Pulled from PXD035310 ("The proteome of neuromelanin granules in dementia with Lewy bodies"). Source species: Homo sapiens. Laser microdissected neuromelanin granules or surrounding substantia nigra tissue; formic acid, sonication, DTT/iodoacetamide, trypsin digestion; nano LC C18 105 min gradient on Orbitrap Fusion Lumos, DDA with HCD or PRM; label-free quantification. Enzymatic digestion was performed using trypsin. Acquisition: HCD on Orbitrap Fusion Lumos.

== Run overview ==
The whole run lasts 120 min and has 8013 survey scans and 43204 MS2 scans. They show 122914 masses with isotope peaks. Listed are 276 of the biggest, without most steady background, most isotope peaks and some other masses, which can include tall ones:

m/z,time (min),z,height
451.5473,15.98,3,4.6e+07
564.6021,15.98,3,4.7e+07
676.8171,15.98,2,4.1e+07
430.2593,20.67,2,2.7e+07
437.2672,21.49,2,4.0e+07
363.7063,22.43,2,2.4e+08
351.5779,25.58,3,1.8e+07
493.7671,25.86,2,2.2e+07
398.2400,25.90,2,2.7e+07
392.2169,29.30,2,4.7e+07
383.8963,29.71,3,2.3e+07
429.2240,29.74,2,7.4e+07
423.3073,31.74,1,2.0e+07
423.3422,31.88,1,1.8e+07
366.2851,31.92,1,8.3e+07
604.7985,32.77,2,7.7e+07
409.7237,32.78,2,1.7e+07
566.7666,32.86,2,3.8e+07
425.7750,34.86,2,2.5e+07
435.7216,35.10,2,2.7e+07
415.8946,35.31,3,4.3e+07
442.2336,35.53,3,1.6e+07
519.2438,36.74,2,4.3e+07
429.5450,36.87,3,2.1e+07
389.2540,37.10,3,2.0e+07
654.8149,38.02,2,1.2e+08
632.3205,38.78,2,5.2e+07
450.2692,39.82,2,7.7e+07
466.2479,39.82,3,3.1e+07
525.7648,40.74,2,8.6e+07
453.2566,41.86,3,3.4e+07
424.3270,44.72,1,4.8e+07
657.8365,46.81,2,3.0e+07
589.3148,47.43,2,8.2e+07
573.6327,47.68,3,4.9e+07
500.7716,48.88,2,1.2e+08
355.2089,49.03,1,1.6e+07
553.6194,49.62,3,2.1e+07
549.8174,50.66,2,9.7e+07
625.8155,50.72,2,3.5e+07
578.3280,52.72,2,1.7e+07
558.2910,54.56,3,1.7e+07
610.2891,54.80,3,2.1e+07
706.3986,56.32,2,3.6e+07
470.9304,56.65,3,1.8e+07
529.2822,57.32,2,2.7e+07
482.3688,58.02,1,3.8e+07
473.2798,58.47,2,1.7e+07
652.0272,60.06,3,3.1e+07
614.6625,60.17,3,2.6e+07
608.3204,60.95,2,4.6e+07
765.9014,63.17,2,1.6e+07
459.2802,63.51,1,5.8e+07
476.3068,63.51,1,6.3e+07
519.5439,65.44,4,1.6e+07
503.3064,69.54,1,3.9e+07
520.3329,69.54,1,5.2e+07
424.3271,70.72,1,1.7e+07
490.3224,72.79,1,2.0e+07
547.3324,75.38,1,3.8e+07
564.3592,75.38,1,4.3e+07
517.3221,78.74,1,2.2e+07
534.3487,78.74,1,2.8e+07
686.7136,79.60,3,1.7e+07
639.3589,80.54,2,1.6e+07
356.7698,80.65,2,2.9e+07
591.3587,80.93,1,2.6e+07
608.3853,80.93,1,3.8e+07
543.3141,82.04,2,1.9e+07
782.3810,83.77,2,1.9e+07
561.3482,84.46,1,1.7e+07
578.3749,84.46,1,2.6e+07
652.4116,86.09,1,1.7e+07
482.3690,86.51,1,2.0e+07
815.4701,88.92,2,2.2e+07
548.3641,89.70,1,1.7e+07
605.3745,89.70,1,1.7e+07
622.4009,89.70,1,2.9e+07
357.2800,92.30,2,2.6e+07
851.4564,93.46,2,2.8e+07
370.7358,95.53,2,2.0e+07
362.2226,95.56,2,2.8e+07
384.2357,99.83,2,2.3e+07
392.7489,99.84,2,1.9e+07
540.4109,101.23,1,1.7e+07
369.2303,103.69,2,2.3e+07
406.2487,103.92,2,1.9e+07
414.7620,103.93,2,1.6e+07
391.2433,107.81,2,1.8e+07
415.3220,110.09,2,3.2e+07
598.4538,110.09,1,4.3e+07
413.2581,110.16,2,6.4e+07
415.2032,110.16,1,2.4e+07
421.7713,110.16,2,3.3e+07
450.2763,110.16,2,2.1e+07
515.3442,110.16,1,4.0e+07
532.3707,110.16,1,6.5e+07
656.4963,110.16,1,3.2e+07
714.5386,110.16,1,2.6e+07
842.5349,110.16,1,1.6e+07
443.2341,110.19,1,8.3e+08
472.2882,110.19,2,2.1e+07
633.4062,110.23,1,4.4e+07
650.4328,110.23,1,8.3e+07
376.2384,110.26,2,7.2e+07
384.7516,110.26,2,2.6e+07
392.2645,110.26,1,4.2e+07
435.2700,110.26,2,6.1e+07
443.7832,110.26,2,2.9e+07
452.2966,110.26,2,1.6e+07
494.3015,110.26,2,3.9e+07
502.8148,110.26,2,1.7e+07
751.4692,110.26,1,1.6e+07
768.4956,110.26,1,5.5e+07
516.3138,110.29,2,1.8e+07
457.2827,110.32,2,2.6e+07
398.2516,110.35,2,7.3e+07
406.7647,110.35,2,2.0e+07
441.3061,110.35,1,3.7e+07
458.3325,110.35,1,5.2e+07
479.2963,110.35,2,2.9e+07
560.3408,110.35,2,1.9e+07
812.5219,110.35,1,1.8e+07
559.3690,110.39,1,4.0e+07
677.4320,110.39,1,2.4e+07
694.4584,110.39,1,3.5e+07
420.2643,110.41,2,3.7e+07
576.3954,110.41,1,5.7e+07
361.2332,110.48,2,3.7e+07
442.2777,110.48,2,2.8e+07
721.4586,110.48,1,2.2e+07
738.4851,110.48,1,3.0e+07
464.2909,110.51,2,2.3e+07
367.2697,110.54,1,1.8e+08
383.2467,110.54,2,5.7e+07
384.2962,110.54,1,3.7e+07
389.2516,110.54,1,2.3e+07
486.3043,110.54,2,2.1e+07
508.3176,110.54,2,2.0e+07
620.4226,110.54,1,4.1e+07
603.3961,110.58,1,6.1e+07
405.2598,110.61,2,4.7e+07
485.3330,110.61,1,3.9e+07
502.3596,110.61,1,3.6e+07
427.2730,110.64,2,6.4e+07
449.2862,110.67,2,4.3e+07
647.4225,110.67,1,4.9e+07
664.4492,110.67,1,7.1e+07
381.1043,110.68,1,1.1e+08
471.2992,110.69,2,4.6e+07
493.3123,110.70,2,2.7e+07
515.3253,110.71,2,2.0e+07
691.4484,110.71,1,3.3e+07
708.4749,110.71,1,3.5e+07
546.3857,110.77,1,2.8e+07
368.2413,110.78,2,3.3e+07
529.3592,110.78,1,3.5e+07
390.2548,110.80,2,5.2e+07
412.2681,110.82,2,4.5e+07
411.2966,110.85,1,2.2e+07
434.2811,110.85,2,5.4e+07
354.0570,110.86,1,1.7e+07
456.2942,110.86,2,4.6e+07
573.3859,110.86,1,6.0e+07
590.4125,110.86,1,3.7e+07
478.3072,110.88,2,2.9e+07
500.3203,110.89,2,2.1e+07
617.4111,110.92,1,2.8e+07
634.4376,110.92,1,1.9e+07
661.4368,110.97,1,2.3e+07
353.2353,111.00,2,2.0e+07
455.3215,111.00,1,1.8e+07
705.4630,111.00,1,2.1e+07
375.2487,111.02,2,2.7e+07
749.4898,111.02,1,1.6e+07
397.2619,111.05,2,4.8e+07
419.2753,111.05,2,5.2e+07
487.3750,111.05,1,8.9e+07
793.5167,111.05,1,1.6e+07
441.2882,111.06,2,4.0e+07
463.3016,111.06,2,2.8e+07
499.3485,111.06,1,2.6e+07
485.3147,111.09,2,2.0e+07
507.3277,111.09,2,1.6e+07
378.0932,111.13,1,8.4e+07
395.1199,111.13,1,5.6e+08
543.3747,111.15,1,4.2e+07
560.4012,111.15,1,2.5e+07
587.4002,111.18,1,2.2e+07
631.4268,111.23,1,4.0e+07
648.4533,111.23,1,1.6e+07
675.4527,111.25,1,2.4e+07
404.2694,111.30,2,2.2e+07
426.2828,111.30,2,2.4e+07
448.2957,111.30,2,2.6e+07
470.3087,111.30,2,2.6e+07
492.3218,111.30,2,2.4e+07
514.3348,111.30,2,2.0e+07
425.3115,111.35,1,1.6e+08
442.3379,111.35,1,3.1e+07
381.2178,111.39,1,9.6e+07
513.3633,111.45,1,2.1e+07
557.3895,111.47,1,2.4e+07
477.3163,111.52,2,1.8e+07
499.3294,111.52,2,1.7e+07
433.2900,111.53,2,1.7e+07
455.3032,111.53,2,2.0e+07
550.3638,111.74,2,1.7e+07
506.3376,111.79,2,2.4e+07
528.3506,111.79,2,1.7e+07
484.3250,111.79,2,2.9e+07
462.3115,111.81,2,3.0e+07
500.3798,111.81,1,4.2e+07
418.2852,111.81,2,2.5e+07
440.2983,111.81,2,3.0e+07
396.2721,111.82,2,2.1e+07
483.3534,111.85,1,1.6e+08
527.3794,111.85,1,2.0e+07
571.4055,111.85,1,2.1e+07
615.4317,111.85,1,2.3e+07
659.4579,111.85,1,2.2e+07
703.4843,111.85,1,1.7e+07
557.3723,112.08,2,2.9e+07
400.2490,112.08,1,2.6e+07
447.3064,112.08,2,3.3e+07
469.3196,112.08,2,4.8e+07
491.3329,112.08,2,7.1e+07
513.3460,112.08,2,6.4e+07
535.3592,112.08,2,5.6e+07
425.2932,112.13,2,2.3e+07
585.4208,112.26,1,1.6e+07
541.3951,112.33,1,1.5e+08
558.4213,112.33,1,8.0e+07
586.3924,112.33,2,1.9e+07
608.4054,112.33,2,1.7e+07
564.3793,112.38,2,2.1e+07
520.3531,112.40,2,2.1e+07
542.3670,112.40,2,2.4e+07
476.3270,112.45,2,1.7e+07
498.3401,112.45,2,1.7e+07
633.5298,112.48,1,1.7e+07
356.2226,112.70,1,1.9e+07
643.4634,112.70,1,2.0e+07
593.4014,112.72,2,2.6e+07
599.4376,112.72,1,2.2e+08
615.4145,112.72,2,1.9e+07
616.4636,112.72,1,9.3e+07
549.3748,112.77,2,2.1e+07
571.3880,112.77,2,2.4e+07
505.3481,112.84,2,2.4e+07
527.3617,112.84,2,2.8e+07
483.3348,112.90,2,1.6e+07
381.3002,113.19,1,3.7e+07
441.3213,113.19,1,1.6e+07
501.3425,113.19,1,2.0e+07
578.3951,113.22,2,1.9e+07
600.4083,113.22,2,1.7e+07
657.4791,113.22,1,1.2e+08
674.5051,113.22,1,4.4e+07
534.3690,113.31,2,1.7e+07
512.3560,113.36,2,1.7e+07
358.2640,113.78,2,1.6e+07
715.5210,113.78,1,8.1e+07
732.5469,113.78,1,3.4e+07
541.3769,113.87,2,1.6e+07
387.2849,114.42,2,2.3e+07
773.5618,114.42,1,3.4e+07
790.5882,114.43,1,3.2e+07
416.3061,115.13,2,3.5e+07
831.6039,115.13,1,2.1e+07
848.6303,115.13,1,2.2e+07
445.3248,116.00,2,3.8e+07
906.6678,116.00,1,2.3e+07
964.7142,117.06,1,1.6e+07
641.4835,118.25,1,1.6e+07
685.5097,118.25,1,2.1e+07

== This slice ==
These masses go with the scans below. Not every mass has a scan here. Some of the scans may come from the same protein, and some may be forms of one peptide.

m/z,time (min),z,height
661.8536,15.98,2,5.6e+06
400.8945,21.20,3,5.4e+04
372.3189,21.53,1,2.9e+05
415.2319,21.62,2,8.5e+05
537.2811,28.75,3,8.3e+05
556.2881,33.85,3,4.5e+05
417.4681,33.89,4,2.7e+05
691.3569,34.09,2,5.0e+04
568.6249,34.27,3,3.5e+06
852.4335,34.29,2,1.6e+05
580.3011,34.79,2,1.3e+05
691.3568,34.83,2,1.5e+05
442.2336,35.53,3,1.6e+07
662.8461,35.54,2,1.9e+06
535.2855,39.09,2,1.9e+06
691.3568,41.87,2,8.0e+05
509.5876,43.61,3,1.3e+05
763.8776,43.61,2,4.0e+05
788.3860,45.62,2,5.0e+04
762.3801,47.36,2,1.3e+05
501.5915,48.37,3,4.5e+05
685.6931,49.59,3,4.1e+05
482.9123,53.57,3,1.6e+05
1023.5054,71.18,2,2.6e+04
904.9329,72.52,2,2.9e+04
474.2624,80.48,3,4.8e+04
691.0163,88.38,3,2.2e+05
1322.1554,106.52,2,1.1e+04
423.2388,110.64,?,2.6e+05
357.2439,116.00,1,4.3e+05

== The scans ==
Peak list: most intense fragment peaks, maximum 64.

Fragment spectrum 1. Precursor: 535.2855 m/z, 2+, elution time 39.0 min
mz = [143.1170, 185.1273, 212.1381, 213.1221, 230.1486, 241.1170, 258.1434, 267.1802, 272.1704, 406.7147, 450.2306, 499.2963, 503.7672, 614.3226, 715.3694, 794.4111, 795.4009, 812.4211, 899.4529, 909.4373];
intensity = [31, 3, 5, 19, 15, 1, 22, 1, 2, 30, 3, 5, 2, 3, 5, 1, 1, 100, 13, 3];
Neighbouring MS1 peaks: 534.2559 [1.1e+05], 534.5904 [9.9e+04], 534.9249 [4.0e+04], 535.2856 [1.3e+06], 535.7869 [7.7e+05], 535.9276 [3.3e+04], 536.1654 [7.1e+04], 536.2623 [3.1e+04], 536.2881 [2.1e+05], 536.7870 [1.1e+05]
Proposed peptide: [+57.0215]-LSPTDNLPR, 0.80
From: 2',3'-cyclic-nucleotide 3'-phosphodiesterase (CNP, P09543), if the peptide is right
Fragment matches: 812.42 [y7], 143.12 [a1], 406.71 [y7++], 258.14 [b2], 230.15 [a2], 899.45 [y8], 715.37 [y6], 499.30 [y4], 614.32 [y5], 450.23 [y8++], 272.17 [y2], 794.41 [y7-H2O], 795.40 [y7-NH3]

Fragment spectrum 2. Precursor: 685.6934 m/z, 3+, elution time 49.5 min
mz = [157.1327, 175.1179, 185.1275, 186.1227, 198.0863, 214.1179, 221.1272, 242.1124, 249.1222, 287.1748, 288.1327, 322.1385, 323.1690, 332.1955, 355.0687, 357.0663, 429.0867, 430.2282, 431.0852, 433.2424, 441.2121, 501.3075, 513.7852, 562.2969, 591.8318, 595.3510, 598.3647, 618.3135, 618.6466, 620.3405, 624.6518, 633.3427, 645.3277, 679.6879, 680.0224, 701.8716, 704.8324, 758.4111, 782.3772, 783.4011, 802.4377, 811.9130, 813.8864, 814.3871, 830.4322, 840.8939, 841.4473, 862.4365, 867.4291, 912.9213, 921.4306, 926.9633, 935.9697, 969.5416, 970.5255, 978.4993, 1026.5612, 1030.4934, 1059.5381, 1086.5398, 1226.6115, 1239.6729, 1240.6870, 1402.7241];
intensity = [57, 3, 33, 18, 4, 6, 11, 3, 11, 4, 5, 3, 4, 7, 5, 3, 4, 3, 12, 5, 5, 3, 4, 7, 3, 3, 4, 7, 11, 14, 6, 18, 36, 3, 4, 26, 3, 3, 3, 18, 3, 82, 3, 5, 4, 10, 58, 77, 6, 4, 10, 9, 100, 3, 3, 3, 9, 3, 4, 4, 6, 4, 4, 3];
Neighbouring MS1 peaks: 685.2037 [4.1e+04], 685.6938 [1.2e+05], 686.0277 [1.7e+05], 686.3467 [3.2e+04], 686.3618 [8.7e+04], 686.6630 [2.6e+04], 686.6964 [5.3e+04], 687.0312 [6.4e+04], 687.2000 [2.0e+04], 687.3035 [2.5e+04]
Proposed peptide: AIFTGYYGK[+27.9949]GKPVPTQGSR, 0.90
From: 2',3'-cyclic-nucleotide 3'-phosphodiesterase (CNP, P09543)
Fragment matches: 935.97 [y17++], 811.91 [y15++], 862.44 [y16++], 841.45 [y8], 157.13 [a2], 645.33 [y6], 185.13 [b2], 701.87 [y13++], 783.40 [y14++], 186.12 [internal GK], 620.34 [y12++], 221.13 [internal FT-CO], 249.12 [internal FT], 1026.56 [y10], 926.96 [y17-H2O++], 332.20 [b3], 214.12 [internal GK[+27.9949]], 433.24 [b4], 1239.67 [y12], 1240.69 [y12 isotope], 680.02 [prec-H2O+++ isotope], 513.79 [y10++], 323.17 [y6++], 591.83 [y11++], 1402.72 [y13], 969.54 [y9], 175.12 [y1], 322.14 [internal TGY], 679.69 [prec-H2O+++]

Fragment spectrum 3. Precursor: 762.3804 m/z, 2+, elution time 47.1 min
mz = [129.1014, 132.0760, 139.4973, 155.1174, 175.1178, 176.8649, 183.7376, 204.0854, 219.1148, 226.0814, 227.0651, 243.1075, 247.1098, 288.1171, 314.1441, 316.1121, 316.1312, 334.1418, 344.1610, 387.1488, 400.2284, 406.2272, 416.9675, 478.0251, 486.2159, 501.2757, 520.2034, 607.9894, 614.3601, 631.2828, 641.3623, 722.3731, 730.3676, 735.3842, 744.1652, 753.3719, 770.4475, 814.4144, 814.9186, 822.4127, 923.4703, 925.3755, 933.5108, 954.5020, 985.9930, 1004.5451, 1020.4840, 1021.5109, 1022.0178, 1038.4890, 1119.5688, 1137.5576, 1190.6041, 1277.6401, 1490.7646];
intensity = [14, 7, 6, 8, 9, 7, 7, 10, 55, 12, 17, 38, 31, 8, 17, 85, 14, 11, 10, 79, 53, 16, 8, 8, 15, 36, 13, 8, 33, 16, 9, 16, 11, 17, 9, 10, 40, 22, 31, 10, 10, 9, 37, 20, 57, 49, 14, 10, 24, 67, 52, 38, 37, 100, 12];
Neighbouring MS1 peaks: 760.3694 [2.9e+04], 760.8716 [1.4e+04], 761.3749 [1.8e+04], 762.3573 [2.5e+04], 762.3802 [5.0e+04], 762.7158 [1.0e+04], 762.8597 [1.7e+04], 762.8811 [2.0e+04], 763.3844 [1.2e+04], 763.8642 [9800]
Proposed peptide: M[+15.9949]VSADAYK[+27.9949]ITPGAR, 0.90
From: 2',3'-cyclic-nucleotide 3'-phosphodiesterase (CNP, P09543)
Fragment matches: 1277.64 [y12], 219.11 [a2], 400.23 [y4], 1119.57 [y10], 1004.55 [y9], 770.45 [y7], 933.51 [y8], 1190.60 [y11], 501.28 [y5], 614.36 [y6], 247.11 [b2], 631.28 [b12-NH3++], 316.13 [b3-H2O], 520.20 [b5], 334.14 [b3], 753.37 [prec-H2O++], 175.12 [y1]

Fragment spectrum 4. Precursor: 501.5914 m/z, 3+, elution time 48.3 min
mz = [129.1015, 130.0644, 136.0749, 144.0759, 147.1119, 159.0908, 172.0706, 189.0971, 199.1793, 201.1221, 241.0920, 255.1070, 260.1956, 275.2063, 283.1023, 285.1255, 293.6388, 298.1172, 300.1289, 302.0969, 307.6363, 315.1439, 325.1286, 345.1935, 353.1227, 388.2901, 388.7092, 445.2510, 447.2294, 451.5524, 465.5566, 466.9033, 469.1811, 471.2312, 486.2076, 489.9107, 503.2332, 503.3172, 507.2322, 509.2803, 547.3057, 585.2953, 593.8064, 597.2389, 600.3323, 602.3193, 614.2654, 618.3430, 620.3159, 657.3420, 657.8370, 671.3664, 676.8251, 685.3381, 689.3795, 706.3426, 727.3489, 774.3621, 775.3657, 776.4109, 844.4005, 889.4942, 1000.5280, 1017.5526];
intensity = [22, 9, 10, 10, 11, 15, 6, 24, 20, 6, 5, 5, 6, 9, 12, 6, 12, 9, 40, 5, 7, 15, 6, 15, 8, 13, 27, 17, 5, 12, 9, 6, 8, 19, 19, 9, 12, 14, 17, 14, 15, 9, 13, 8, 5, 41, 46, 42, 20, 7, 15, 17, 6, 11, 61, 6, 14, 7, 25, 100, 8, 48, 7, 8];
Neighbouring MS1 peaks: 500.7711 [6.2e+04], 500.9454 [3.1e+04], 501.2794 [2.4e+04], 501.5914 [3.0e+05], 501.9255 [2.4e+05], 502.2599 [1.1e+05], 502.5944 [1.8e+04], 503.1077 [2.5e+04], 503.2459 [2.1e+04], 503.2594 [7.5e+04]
Proposed peptide: [+57.0215]-NQWQLSADDLKK, 0.85
From: 2',3'-cyclic-nucleotide 3'-phosphodiesterase (CNP, P09543)
Fragment matches: 776.41 [y7], 689.38 [y6], 889.49 [y8], 614.27 [b4], 618.34 [y5], 602.32 [y10++], 300.13 [b2], 388.71 [y7++], 129.10 [y1-H2O], 486.21 [b3], 445.25 [y8++], 671.37 [y6-H2O], 657.84 [y11-NH3++], 315.14 [internal QW], 159.09 [Imm-W], 345.19 [y6++], 503.32 [y4], 727.35 [b5], 509.28 [y9++], 593.81 [y10-NH3++], 388.29 [y3], 283.10 [b2-NH3], 147.11 [y1], 144.08 [a1], 275.21 [y2], 597.24 [b4-NH3], 1017.55 [y9], 469.18 [b3-NH3], 1000.53 [y9-NH3], 657.34 [y11-H2O++], 172.07 [b1], 201.12 [internal LS], 302.10 [internal ADD], 600.33 [y5-H2O]

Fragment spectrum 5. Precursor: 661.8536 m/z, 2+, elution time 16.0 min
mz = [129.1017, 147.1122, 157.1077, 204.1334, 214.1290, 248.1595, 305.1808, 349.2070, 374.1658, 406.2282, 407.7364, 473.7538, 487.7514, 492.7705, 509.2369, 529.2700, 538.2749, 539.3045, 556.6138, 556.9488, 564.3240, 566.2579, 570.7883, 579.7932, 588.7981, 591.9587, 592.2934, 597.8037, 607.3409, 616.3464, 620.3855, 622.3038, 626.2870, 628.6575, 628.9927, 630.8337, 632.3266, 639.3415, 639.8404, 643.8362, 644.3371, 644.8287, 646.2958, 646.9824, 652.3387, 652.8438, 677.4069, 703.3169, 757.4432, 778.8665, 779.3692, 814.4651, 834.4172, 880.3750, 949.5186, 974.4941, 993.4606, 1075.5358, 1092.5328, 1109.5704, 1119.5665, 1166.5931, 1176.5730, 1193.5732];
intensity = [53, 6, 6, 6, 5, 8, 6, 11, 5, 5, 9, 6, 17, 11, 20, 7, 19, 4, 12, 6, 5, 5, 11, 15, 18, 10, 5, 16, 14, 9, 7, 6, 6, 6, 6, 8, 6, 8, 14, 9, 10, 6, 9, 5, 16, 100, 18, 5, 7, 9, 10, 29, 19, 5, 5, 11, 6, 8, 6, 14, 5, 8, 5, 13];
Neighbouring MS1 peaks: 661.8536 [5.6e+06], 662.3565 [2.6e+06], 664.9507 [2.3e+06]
Proposed peptide: [+57.0215]-RPPGVLHC[+57.0215]TTK, 0.75
From: 2',3'-cyclic-nucleotide 3'-phosphodiesterase (CNP, P09543), if the peptide is right
Fragment matches: 652.84 [prec-H2O++], 129.10 [y1-H2O], 814.47 [b7], 509.24 [y4], 538.27 [b9++], 588.80 [b10++], 677.41 [b6], 487.75 [b8++], 579.79 [b10-H2O++], 1109.57 [y10], 974.49 [b8], 349.21 [y3], 407.74 [b7++], 646.30 [y5], 248.16 [y2], 1075.54 [b9], 529.27 [b9-H2O++], 147.11 [y1], 214.13 [b1], 564.32 [b5]

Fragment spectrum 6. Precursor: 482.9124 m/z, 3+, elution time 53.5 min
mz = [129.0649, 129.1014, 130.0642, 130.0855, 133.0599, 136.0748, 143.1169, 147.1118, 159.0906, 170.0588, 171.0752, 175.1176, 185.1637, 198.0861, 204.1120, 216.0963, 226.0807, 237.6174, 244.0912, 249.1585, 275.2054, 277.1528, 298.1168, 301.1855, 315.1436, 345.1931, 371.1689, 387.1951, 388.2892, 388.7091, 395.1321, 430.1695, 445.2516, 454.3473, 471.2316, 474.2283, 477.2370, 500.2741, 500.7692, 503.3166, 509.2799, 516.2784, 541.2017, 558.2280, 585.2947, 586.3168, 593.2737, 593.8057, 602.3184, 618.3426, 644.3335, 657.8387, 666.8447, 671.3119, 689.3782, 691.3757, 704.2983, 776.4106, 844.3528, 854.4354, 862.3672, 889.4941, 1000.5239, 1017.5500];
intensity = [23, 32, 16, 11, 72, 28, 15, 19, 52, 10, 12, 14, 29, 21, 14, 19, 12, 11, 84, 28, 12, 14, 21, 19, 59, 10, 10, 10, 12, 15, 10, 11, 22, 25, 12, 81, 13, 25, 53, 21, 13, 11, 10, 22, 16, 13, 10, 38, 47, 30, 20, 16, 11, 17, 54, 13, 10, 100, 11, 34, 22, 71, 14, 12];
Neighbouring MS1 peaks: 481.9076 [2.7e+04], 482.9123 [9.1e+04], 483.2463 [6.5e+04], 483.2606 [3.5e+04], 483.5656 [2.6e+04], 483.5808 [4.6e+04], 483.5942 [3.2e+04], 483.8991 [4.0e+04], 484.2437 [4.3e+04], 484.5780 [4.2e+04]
Compared with scan 4, the neutral mass is about 56.04 Da lighter. The peaks in common include that scan's y6++, y7, y7++, y8, y8++, y9, y9++ and y10++. Moved by the same mass: scan 4's b2 to 244.09, b3 to 430.17, b4 to 558.23, b5 to 671.31.
Proposed peptide: N[+0.9840]QWQLSADDLKK, 0.55; or NQ[+0.9840]WQLSADDLKK, 0.45
From: 2',3'-cyclic-nucleotide 3'-phosphodiesterase (CNP, P09543)
Fragment matches (top candidate): 776.41 [y7], 244.09 [b2], 889.49 [y8], 315.14 [internal QW], 689.38 [y6], 500.77 [y9-NH3++], 159.09 [Imm-W], 602.32 [y10++], 593.81 [y10-NH3++], 129.10 [y1-H2O], 618.34 [y5], 500.27 [y9-H2O++], 558.23 [b4], 445.25 [y8++], 503.32 [y4], 147.11 [y1], 216.10 [a2], 671.31 [b5], 657.84 [y11-NH3++], 388.71 [y7++], 1000.52 [y9-NH3], 477.24 [prec-NH3+++], 509.28 [y9++], 388.29 [y3], 1017.55 [y9], 226.08 [b2-H2O], 275.21 [y2], 430.17 [b3], 130.09 [y1-NH3], 541.20 [b4-NH3], 345.19 [y6++]

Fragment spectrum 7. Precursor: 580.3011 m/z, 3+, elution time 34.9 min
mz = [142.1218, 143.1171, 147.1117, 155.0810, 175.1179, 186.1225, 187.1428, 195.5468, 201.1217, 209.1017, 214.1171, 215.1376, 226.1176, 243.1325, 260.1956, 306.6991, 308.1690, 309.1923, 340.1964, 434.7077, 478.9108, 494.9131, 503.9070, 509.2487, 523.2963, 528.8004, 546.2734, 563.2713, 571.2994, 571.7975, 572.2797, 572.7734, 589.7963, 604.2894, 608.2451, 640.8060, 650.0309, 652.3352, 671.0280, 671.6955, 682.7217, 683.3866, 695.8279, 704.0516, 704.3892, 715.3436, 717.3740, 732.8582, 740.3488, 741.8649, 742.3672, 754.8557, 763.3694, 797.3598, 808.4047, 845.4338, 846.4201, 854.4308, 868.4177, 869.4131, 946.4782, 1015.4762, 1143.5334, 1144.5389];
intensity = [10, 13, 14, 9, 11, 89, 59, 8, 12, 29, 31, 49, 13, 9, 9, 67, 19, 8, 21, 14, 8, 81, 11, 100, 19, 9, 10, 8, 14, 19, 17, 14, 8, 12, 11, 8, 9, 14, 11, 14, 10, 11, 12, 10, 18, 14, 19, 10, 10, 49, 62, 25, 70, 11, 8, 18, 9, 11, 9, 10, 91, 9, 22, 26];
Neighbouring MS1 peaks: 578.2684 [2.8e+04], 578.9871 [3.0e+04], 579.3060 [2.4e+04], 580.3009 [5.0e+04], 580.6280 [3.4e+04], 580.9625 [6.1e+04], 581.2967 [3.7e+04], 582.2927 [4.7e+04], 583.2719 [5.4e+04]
Proposed peptide: ITPGARGAFSEEYK[+57.0215]R, 0.70
From: 2',3'-cyclic-nucleotide 3'-phosphodiesterase (CNP, P09543), if the peptide is right
Fragment matches: 763.37 [y5-H2O], 187.14 [a2], 215.14 [b2], 1144.54 [y9 isotope], 1143.53 [y9], 523.30 [y3], 652.34 [y4], 434.71 [y6++], 226.12 [internal PGA], 175.12 [y1], 1015.48 [y7], 868.42 [y6], 563.27 [y9-H2O++]

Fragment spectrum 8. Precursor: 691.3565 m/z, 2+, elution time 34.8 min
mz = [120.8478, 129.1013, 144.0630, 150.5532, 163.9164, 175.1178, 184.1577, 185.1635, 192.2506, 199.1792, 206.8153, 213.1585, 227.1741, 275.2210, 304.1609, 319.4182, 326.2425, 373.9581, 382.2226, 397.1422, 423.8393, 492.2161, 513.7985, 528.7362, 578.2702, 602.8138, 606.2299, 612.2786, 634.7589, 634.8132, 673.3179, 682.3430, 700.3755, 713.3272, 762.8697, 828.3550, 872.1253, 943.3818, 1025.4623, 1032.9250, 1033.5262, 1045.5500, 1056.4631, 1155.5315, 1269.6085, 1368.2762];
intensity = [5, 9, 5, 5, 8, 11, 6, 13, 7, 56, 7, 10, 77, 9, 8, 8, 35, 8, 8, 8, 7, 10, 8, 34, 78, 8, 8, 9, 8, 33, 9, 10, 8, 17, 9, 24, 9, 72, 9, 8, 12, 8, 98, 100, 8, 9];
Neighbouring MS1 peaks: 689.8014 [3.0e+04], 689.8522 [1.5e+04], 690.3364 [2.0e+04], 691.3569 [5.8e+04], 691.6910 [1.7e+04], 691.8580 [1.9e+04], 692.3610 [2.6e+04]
Proposed peptide: ILVLDDTNH[+57.0215]ER, 0.70
From: 2',3'-cyclic-nucleotide 3'-phosphodiesterase (CNP, P09543), if the peptide is right
Fragment matches: 1155.53 [y9], 1056.46 [y8], 578.27 [y9++], 227.17 [b2], 943.38 [y7], 199.18 [a2], 326.24 [b3], 528.74 [y8++], 634.81 [y10++], 828.36 [y6], 713.33 [y5], 185.16 [internal LV-CO], 175.12 [y1], 213.16 [internal LV], 682.34 [prec-H2O++], 612.28 [y4], 304.16 [y2]

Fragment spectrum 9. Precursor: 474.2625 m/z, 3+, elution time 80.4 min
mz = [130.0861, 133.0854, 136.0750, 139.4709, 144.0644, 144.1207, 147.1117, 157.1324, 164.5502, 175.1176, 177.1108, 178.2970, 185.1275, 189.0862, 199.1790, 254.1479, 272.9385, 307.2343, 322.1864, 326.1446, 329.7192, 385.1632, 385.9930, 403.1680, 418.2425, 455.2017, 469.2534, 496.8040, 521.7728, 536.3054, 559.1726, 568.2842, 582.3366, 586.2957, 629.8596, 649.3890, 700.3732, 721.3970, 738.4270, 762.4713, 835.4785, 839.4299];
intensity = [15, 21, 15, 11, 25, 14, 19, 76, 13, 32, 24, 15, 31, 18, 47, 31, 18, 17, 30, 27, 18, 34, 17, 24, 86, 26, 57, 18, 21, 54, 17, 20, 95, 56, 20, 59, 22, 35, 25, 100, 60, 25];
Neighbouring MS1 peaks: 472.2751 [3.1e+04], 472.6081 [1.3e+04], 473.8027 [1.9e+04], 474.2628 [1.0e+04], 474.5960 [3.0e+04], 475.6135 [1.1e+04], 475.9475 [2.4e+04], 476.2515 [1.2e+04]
Proposed peptide: SHTFLPK[+27.9949]IFFR, 0.90
From: 2',3'-cyclic-nucleotide 3'-phosphodiesterase (CNP, P09543)
Fragment matches: 582.34 [y4], 418.24 [y6++], 835.48 [y6], 469.25 [y3], 586.30 [b5], 721.40 [y5-NH3], 175.12 [y1], 254.15 [internal PK[+27.9949]], 322.19 [y2], 326.14 [b3], 455.20 [b4-H2O], 738.43 [y5], 839.43 [b7], 568.28 [b5-H2O]

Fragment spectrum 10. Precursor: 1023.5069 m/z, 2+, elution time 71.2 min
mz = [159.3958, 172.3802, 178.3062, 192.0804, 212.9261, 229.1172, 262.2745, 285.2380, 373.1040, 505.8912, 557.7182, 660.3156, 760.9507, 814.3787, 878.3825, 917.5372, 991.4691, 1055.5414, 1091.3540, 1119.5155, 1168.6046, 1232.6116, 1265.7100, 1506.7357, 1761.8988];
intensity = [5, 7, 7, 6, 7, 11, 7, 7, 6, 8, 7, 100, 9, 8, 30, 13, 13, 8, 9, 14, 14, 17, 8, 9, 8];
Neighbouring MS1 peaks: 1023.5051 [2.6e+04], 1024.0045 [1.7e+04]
Proposed peptide: VELSEQQLQLW[+31.9898]PSDVDK, 0.40
From: 2',3'-cyclic-nucleotide 3'-phosphodiesterase (CNP, P09543), if the peptide is right
Fragment matches: 660.32 [y6], 878.38 [y7], 1232.61 [y10], 1168.60 [b10], 1119.52 [y9], 991.47 [y8], 229.12 [b2], 814.38 [b7], 1055.54 [b9]

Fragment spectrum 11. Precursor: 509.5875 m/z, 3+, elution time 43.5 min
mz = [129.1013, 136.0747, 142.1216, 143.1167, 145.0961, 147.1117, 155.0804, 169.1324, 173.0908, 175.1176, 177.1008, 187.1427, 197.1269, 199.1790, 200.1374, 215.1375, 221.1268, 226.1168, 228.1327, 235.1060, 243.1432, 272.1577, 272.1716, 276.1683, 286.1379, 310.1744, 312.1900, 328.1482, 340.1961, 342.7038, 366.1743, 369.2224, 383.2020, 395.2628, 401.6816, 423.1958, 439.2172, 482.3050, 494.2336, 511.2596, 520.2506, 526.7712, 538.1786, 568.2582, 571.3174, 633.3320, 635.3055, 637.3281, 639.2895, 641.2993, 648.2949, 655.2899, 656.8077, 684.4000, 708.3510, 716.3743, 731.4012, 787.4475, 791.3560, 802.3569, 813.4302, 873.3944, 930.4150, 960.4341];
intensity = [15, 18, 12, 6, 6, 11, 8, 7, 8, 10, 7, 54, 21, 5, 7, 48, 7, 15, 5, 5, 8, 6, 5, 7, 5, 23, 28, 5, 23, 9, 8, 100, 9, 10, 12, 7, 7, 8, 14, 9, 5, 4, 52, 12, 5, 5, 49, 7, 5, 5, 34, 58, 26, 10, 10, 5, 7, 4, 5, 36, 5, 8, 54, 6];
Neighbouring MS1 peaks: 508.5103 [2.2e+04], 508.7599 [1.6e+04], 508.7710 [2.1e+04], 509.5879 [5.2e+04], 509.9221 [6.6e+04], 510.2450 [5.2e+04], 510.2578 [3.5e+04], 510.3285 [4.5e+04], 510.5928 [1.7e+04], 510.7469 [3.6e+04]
Proposed peptide: ITPGAR[+0.9840]GAFSEEYK, 0.90
From: 2',3'-cyclic-nucleotide 3'-phosphodiesterase (CNP, P09543)
Fragment matches: 655.29 [y5], 930.42 [y8], 187.14 [a2], 215.14 [b2], 802.36 [y6], 648.29 [y12-NH3++], 312.19 [b3], 656.81 [y12++], 310.17 [y2], 197.13 [b2-H2O], 136.07 [Imm-Y], 129.10 [y1-H2O], 226.12 [internal PGA], 401.68 [y6++], 568.26 [y4], 147.11 [y1], 511.26 [internal PGAR[+0.9840]GA], 383.20 [internal PGAR[+0.9840]], 873.39 [y7], 155.08 [internal PG], 637.33 [b7-NH3], 439.22 [y3], 235.11 [internal FS], 328.15 [y5++]

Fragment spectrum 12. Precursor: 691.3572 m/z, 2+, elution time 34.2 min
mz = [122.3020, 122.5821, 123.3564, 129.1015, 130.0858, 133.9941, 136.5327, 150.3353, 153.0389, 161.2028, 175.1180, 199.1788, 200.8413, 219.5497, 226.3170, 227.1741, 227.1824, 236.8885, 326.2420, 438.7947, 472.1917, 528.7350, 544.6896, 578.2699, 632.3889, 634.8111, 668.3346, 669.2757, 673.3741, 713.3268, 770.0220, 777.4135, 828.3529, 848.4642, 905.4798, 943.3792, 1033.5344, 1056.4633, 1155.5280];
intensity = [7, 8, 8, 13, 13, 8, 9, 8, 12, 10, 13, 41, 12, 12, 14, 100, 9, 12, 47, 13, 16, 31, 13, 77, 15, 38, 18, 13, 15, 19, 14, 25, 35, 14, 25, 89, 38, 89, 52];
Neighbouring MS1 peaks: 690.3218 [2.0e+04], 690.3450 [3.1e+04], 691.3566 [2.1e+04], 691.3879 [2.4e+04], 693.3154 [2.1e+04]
Proposed peptide: ILVLDDTNH[+57.0215]ER, 0.55; or ILVLDDTNHE[+57.0215]R, 0.15
From: 2',3'-cyclic-nucleotide 3'-phosphodiesterase (CNP, P09543), if the peptide is right
Fragment matches (top candidate): 227.17 [b2], 943.38 [y7], 1056.46 [y8], 578.27 [y9++], 1155.53 [y9], 326.24 [b3], 199.18 [a2], 634.81 [y10++], 828.35 [y6], 528.74 [y8++], 713.33 [y5], 472.19 [y7++], 175.12 [y1]

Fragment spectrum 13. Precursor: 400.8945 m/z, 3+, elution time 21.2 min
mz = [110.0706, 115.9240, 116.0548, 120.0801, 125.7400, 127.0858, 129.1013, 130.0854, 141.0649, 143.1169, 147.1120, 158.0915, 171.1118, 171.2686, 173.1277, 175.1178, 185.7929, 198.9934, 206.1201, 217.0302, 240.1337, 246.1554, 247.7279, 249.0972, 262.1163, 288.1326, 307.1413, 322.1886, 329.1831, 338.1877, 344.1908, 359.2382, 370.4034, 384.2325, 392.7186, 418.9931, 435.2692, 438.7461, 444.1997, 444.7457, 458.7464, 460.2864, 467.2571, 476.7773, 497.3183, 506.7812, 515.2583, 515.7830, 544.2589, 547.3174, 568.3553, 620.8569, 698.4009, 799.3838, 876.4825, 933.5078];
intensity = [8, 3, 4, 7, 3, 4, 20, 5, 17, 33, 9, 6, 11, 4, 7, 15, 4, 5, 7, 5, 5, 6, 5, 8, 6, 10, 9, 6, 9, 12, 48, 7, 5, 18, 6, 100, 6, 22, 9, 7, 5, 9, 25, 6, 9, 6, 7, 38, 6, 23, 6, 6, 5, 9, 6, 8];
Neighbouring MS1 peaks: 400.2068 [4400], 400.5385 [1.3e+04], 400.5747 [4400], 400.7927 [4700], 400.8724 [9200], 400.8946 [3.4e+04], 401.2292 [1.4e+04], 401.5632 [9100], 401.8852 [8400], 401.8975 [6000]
Proposed peptide: GLPGSGK[+57.0215]STLAR, 0.70
From: 2',3'-cyclic-nucleotide 3'-phosphodiesterase (CNP, P09543), if the peptide is right
Fragment matches: 344.19 [y10+++], 515.78 [y10++], 143.12 [a2], 467.26 [y9++], 547.32 [y5], 438.75 [y8++], 175.12 [y1], 171.11 [b2], 460.29 [y4], 933.51 [y9], 359.24 [y3], 246.16 [y2], 876.48 [y8], 506.78 [y10-H2O++], 158.09 [y1-NH3], 458.75 [y9-NH3++]

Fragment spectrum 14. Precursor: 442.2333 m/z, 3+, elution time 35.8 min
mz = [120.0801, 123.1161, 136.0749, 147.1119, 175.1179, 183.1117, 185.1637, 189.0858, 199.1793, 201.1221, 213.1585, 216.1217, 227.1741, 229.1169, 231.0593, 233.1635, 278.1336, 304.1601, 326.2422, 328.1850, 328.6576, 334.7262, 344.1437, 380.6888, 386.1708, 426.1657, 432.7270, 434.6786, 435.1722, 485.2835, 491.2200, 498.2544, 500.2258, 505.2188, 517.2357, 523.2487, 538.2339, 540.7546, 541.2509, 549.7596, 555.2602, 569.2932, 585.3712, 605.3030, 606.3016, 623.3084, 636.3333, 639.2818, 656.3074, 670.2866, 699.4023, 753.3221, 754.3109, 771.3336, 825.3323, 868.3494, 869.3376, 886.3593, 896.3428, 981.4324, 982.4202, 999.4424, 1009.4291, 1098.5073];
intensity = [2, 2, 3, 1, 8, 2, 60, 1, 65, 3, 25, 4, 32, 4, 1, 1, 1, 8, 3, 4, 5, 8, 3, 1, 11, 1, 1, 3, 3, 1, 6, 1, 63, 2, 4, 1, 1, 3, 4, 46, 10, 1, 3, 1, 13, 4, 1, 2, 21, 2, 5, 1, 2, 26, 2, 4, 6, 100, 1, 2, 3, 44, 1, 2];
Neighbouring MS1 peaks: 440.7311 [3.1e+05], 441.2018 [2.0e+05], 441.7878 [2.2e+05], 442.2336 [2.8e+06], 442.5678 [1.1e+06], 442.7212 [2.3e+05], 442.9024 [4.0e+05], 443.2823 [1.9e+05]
Proposed peptide: ILVLDDTNHER, 0.99
From: 2',3'-cyclic-nucleotide 3'-phosphodiesterase (CNP, P09543)
Fragment matches: 886.36 [y7], 199.18 [a2], 500.23 [y8++], 185.16 [internal LV-CO], 549.76 [y9++], 999.44 [y8], 227.17 [b2], 771.33 [y6], 213.16 [internal LV], 656.31 [y5], 606.30 [y10++], 386.17 [y6++], 555.26 [y4], 175.12 [y1], 304.16 [y2], 869.34 [y7-NH3], 491.22 [y8-H2O++], 328.66 [y5++], 868.35 [y7-H2O], 328.19 [internal VLD], 229.12 [internal LD], 541.25 [y9-NH3++], 540.75 [y9-H2O++], 435.17 [y7-NH3++], 982.42 [y8-NH3], 344.14 [internal LDD], 326.24 [b3], 201.12 [internal LD-CO], 434.68 [y7-H2O++], 981.43 [y8-H2O], 754.31 [y6-NH3], 1098.51 [y9], 639.28 [y5-NH3], 753.32 [y6-H2O], 231.06 [internal DD], 278.13 [y4++], 538.23 [y4-NH3]

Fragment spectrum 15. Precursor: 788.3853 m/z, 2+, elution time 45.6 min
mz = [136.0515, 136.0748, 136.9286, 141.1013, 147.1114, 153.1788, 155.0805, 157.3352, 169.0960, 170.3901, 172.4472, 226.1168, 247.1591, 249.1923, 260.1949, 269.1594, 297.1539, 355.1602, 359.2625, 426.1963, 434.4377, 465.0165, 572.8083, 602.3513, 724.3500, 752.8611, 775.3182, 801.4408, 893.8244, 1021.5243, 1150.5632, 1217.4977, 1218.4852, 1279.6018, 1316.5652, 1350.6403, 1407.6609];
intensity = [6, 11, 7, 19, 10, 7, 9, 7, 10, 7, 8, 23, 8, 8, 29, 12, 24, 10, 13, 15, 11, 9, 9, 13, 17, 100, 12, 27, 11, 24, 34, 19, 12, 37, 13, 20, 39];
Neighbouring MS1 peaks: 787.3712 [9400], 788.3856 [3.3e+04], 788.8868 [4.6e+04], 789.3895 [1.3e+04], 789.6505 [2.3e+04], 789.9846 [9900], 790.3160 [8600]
Proposed peptide: APGAEE[+57.0215]YAQQDVLK, 0.30
From: 2',3'-cyclic-nucleotide 3'-phosphodiesterase (CNP, P09543), if the peptide is right
Fragment matches: 752.86 [y13++], 1407.66 [y12], 1279.60 [y10], 1150.56 [y9], 260.19 [y2], 801.44 [y7], 297.15 [b4], 226.12 [b3], 1350.64 [y11], 1217.50 [b11], 141.10 [a2], 426.20 [b5], 359.26 [y3], 602.35 [y5], 1316.57 [b12], 775.32 [b7], 269.16 [a4], 136.07 [Imm-Y], 169.10 [b2], 147.11 [y1], 355.16 [internal PGAE], 155.08 [internal PG]

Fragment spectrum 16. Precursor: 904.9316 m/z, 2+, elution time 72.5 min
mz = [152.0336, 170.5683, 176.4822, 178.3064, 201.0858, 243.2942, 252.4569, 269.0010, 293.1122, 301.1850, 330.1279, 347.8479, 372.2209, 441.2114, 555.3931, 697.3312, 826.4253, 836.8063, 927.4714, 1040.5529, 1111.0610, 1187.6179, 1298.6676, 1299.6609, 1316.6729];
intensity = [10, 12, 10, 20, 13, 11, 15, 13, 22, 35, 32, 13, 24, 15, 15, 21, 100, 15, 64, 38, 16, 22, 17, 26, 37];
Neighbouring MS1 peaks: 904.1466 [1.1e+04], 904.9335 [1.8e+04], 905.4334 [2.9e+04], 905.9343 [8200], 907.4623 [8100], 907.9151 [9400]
Proposed peptide: unidentified

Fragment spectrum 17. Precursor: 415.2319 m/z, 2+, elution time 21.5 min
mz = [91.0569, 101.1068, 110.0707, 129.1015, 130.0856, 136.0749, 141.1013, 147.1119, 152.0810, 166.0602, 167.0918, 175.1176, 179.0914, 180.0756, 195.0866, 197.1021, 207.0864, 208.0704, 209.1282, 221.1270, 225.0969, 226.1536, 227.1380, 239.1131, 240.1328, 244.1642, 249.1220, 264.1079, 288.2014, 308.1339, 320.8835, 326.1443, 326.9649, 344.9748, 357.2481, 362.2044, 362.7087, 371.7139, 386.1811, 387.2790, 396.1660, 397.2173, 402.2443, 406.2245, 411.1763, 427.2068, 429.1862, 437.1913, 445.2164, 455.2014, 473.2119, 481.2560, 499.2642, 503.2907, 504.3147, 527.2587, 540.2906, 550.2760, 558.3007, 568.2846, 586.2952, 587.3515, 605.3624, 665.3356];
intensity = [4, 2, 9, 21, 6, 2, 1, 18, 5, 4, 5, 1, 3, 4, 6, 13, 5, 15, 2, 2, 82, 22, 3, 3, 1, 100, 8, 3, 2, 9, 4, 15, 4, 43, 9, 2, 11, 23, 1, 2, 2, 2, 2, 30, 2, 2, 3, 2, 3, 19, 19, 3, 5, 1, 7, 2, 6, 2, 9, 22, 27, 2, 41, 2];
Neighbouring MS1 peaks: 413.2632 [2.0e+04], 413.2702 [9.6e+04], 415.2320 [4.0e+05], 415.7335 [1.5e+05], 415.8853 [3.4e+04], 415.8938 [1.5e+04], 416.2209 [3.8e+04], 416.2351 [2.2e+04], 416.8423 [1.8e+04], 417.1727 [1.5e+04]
Compared with scan 9, the neutral mass is about 591.32 Da lighter. The peaks in common include scan 9's b3 and b5. Moved by the same mass: that scan's y5 to 147.11 (y1 here), y6 to 244.16 (y2 here).
Proposed peptide: SHTFLPK, 0.99
From: 2',3'-cyclic-nucleotide 3'-phosphodiesterase (CNP, P09543)
Fragment matches: 244.16 [y2], 225.10 [b2], 605.36 [y5], 406.22 [prec-H2O++], 586.30 [b5], 371.71 [y6++], 568.28 [b5-H2O], 226.15 [y2-H2O], 129.10 [y1-H2O], 473.21 [b4], 455.20 [b4-H2O], 147.11 [y1], 326.14 [b3], 197.10 [a2], 362.71 [y6-H2O++], 110.07 [Imm-H], 357.25 [y3], 558.30 [a5], 308.13 [b3-H2O], 249.12 [internal TF], 504.31 [y4], 130.09 [y1-NH3], 499.26 [internal HTFL], 207.09 [b2-H2O], 227.14 [y2-NH3], 445.22 [a4], 239.11 [internal HT], 587.35 [y5-H2O], 665.34 [b6-H2O], 221.13 [internal TF-CO], 362.20 [internal TFL], 101.11 [Imm-K], 386.18 [internal HTF]

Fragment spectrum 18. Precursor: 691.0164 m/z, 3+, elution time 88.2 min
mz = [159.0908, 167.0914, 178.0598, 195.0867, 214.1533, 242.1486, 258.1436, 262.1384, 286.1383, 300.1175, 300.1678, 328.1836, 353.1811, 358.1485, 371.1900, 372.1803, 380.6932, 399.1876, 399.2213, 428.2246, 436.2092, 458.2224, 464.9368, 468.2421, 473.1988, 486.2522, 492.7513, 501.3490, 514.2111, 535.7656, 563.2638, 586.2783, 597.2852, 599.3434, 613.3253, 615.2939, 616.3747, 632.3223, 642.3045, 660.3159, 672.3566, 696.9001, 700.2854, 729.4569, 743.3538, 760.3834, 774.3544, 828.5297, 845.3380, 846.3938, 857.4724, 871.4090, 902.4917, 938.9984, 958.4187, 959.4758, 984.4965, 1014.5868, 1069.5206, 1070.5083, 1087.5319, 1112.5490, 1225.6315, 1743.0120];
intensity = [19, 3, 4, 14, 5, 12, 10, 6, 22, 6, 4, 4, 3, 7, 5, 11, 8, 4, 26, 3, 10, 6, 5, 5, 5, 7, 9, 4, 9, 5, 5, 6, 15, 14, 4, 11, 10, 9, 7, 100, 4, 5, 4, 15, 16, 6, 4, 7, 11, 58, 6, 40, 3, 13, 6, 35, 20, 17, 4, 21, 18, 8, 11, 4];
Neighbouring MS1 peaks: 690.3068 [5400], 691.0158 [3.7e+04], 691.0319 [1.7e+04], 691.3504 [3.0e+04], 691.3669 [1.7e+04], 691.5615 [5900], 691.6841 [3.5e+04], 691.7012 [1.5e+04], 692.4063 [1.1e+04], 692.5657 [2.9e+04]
Proposed peptide: [+57.0215]-VELSEQQLQLWPSDVDK, 0.65; or VE[+57.0215]LSEQQLQLWPSDVDK, 0.05
From: 2',3'-cyclic-nucleotide 3'-phosphodiesterase (CNP, P09543), if the peptide is right
Fragment matches (top candidate): 660.32 [y6], 846.39 [y7], 871.41 [b7], 959.48 [y8], 399.22 [b3], 286.14 [b2], 1070.51 [y9-NH3], 984.50 [b8], 159.09 [Imm-W], 1087.53 [y9], 743.35 [b6], 597.29 [b5-H2O], 242.15 [internal QL], 1225.63 [b10], 615.29 [b5], 258.14 [a2], 514.21 [internal PSDVD], 1112.55 [b9], 486.25 [b4], 642.30 [y6-H2O], 458.22 [y4-H2O], 262.14 [y2], 300.12 [internal PSD], 563.26 [y5], 214.15 [internal QL-CO], 468.24 [b4-H2O], 473.20 [internal SEQQ], 399.19 [internal PSDV], 1069.52 [y9-H2O], 300.17 [internal LW], 428.22 [internal QLW]

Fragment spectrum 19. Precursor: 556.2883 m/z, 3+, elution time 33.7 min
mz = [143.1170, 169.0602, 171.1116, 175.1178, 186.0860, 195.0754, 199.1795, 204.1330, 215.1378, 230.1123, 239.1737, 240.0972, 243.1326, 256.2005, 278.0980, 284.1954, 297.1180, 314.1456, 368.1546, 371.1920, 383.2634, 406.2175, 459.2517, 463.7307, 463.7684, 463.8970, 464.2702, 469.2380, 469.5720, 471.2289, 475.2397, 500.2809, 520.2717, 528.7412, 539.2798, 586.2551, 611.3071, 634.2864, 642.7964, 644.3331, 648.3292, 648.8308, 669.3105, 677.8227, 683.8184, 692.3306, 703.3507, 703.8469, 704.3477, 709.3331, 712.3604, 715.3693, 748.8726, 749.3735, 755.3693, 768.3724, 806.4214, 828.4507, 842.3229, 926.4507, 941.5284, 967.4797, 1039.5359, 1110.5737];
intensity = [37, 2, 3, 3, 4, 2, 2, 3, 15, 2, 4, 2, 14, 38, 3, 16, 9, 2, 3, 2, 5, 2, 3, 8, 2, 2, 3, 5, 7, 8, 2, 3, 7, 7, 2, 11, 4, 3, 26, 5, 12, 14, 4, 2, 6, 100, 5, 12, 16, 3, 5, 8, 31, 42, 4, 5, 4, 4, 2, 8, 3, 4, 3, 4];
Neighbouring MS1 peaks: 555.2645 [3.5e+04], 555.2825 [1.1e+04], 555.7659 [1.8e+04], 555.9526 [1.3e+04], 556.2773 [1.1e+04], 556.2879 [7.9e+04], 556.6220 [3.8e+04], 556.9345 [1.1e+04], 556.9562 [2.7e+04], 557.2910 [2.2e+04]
Proposed peptide: [+57.0215]-ILVLDDTNHERER, 0.85
From: 2',3'-cyclic-nucleotide 3'-phosphodiesterase (CNP, P09543)
Fragment matches: 692.33 [y11++], 749.37 [y12++ isotope], 256.20 [a2], 143.12 [a1], 748.87 [y12++], 642.80 [y10++], 284.20 [b2], 586.26 [y9++], 471.23 [y7++], 528.74 [y8++], 683.82 [y11-NH3++], 383.26 [b3], 175.12 [y1], 709.33 [y5-NH3], 634.29 [y10-NH3++], 171.11 [b1]

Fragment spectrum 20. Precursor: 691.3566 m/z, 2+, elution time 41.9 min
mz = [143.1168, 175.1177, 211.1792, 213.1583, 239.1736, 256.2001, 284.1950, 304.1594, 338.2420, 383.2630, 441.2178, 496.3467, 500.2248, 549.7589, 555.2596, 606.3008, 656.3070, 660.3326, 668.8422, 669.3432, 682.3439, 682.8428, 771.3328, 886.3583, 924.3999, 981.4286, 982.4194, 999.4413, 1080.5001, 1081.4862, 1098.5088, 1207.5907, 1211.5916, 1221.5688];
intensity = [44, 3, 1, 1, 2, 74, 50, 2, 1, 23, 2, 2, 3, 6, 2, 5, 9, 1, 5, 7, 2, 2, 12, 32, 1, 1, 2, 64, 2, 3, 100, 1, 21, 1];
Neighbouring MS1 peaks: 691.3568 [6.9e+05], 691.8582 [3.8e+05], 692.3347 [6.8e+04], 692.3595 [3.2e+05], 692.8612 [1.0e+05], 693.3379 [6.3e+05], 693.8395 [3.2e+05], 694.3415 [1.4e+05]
Relative to scan 14, this peptide measures about 57.02 Da heavier. Recurring here: scan 14's y5, y6, y7, y8, y8++, y9, y9++ and y10++. Shifted by that mass: scan 14's b2 to 284.20, b3 to 383.26.
Proposed peptide: [+57.0215]-ILVLDDTNHER, 0.70
From: 2',3'-cyclic-nucleotide 3'-phosphodiesterase (CNP, P09543), if the peptide is right
Fragment matches: 1098.51 [y9], 256.20 [a2], 999.44 [y8], 284.20 [b2], 143.12 [a1], 886.36 [y7], 383.26 [b3], 1211.59 [y10], 771.33 [y6], 656.31 [y5], 549.76 [y9++], 606.30 [y10++], 1081.49 [y9-NH3], 175.12 [y1], 500.22 [y8++], 555.26 [y4], 982.42 [y8-NH3], 1080.50 [y9-H2O], 682.84 [prec-NH3++], 304.16 [y2], 682.34 [prec-H2O++], 441.22 [y3], 496.35 [b4], 981.43 [y8-H2O], 1207.59 [b10], 213.16 [internal LV]

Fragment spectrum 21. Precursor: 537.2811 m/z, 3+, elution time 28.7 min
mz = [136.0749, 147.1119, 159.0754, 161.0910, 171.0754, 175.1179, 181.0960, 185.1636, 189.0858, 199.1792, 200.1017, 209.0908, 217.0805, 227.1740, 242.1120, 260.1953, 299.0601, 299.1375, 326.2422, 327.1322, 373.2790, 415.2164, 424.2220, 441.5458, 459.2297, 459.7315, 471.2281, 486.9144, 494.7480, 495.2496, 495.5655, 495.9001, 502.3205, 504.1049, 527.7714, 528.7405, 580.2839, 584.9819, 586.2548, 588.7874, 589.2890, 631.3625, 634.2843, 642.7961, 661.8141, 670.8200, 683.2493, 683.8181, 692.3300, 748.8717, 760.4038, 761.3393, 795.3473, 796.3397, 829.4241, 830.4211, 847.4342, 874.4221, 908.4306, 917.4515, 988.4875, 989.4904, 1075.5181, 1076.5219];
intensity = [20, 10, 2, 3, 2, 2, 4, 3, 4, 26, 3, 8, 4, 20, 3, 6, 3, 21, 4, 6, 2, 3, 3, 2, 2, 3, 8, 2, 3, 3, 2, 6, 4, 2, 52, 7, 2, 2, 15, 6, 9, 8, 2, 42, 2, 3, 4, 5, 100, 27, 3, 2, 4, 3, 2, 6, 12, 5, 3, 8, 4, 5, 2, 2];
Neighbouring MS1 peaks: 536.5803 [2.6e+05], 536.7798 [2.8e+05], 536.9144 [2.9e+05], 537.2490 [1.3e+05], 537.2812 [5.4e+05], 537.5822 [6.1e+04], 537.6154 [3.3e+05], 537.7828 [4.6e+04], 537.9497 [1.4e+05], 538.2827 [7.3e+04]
Compared with scan 19, this peptide measures about 57.02 Da lighter. Shared peaks include scan 19's y1, y7++, y8++, y9++, y10++, y11++ and y12++. Shifted by that mass: scan 19's b2 to 227.17, b3 to 326.24.
Proposed peptide: ILVLDDTNHERER, 0.99
From: 2',3'-cyclic-nucleotide 3'-phosphodiesterase (CNP, P09543)
Fragment matches: 692.33 [y11++], 642.80 [y10++], 748.87 [y12++], 199.18 [a2], 227.17 [b2], 586.25 [y9++], 471.23 [y7++], 528.74 [y8++], 683.82 [y11-NH3++], 326.24 [b3], 189.09 [internal DT-CO], 217.08 [internal DT], 634.28 [y10-NH3++], 175.12 [y1]

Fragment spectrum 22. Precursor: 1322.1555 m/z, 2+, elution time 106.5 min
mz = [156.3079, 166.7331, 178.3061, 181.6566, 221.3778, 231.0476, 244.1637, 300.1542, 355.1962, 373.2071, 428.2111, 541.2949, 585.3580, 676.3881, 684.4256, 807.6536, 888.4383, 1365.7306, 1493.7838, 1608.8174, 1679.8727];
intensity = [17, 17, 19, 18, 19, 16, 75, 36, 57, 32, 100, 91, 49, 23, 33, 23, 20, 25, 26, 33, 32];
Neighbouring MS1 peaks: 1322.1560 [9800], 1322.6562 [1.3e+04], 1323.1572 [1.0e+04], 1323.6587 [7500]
Proposed peptide: [+57.0215]-LEQLFEM[+15.9949]ADQYQYQVVLVEPK, 0.70
From: 2',3'-cyclic-nucleotide 3'-phosphodiesterase (CNP, P09543), if the peptide is right
Fragment matches: 428.21 [b3], 541.29 [b4], 244.16 [y2], 355.20 [y3-H2O], 585.36 [y5], 300.15 [b2], 1608.82 [y13], 684.43 [y6], 373.21 [y3], 1679.87 [y14], 1493.78 [y12], 1365.73 [y11]

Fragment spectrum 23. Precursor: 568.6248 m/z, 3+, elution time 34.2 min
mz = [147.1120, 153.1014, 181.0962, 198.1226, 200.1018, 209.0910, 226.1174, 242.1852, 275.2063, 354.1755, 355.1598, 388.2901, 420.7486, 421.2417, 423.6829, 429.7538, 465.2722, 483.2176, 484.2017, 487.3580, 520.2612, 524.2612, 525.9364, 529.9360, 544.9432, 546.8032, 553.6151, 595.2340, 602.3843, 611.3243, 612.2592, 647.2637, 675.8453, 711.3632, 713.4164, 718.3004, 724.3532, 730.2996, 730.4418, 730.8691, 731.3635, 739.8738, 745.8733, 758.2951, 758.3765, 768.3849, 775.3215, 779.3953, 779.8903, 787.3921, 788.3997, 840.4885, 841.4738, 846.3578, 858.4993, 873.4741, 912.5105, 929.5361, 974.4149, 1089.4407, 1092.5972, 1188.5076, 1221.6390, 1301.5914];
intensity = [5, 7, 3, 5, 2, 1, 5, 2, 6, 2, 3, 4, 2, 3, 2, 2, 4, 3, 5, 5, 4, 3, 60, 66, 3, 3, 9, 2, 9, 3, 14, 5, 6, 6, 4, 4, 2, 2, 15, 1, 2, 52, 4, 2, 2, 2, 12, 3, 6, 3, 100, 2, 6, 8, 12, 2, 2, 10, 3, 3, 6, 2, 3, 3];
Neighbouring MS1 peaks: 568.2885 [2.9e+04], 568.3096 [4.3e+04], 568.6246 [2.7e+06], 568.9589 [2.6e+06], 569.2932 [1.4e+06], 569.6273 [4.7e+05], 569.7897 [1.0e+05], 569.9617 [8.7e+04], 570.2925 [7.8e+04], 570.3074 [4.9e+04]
Proposed peptide: [+57.0215]-APGAEEYAQQDVLKK, 0.85
From: 2',3'-cyclic-nucleotide 3'-phosphodiesterase (CNP, P09543)
Fragment matches: 788.40 [y14++], 525.94 [y14+++], 739.87 [y13++], 730.44 [y6], 612.26 [b6], 858.50 [y7], 775.32 [b7], 929.54 [y8], 602.38 [y5], 846.36 [b8], 1092.60 [y9], 675.85 [y11++], 711.36 [y12++], 779.89 [y14-NH3++], 841.47 [y7-NH3], 275.21 [y2], 647.26 [internal PGAEEY], 198.12 [a2], 484.20 [internal PGAEE], 487.36 [y4], 147.11 [y1], 226.12 [b2], 388.29 [y3], 465.27 [y8++], 713.42 [y6-NH3], 779.40 [y14-H2O++], 1221.64 [y10], 546.80 [y9++], 355.16 [internal PGAE], 974.41 [b9], 421.24 [y7-NH3++], 483.22 [b5], 611.32 [y10++], 731.36 [y13-NH3++], 429.75 [y7++], 420.75 [y7-H2O++], 242.19 [internal LK], 200.10 [internal AQ], 840.49 [y7-H2O], 912.51 [y8-NH3], 354.18 [b4], 730.87 [y13-H2O++]

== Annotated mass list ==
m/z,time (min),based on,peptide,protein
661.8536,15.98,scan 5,[+57.0215]-RPPGVLHC[+57.0215]TTK (uncertain),"CNP, if the peptide is right"
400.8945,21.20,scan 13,GLPGSGK[+57.0215]STLAR (uncertain),"CNP, if the peptide is right"
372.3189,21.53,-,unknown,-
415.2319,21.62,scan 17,SHTFLPK,CNP
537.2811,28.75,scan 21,ILVLDDTNHERER,CNP
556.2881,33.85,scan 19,[+57.0215]-ILVLDDTNHERER,CNP
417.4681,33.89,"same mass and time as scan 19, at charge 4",[+57.0215]-ILVLDDTNHERER,CNP
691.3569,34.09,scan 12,ILVLDDTNH[+57.0215]ER (uncertain),"CNP, if the peptide is right"
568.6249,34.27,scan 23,[+57.0215]-APGAEEYAQQDVLKK,CNP
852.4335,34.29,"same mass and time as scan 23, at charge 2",[+57.0215]-APGAEEYAQQDVLKK,CNP
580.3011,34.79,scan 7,ITPGARGAFSEEYK[+57.0215]R (uncertain),"CNP, if the peptide is right"
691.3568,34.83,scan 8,ILVLDDTNH[+57.0215]ER (uncertain),"CNP, if the peptide is right"
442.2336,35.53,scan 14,ILVLDDTNHER,CNP
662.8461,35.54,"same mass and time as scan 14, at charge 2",ILVLDDTNHER,CNP
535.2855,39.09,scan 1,[+57.0215]-LSPTDNLPR (uncertain),"CNP, if the peptide is right"
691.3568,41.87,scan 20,[+57.0215]-ILVLDDTNHER (uncertain),"CNP, if the peptide is right"
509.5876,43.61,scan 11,ITPGAR[+0.9840]GAFSEEYK,CNP
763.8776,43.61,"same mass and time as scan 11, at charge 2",ITPGAR[+0.9840]GAFSEEYK,CNP
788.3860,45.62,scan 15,APGAEE[+57.0215]YAQQDVLK (only a guess),"CNP, if the peptide is right"
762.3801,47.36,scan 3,M[+15.9949]VSADAYK[+27.9949]ITPGAR,CNP
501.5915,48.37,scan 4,[+57.0215]-NQWQLSADDLKK,CNP
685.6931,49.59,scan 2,AIFTGYYGK[+27.9949]GKPVPTQGSR,CNP
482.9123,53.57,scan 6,N[+0.9840]QWQLSADDLKK (site uncertain),CNP
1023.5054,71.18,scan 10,VELSEQQLQLW[+31.9898]PSDVDK (only a guess),"CNP, if the peptide is right"
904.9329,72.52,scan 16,unknown,-
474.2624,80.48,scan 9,SHTFLPK[+27.9949]IFFR,CNP
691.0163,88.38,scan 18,[+57.0215]-VELSEQQLQLWPSDVDK (uncertain),"CNP, if the peptide is right"
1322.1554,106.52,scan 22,[+57.0215]-LEQLFEM[+15.9949]ADQYQYQVVLVEPK (uncertain),"CNP, if the peptide is right"
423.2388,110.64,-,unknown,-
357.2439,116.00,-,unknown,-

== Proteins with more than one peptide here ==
- Scans 2, 3, 4, 6, 9, 11, 14, 17, 19, 21 and 23: 9 peptides of 2',3'-cyclic-nucleotide 3'-phosphodiesterase (CNP, P09543). These scans cover residues 9-19, 80-101, 118-130, 165-176, 262-276 and 392-410 of its 421 residues. Scans 1, 5, 7, 8, 10, 12, 13, 15, 18, 20 and 22 may belong here too.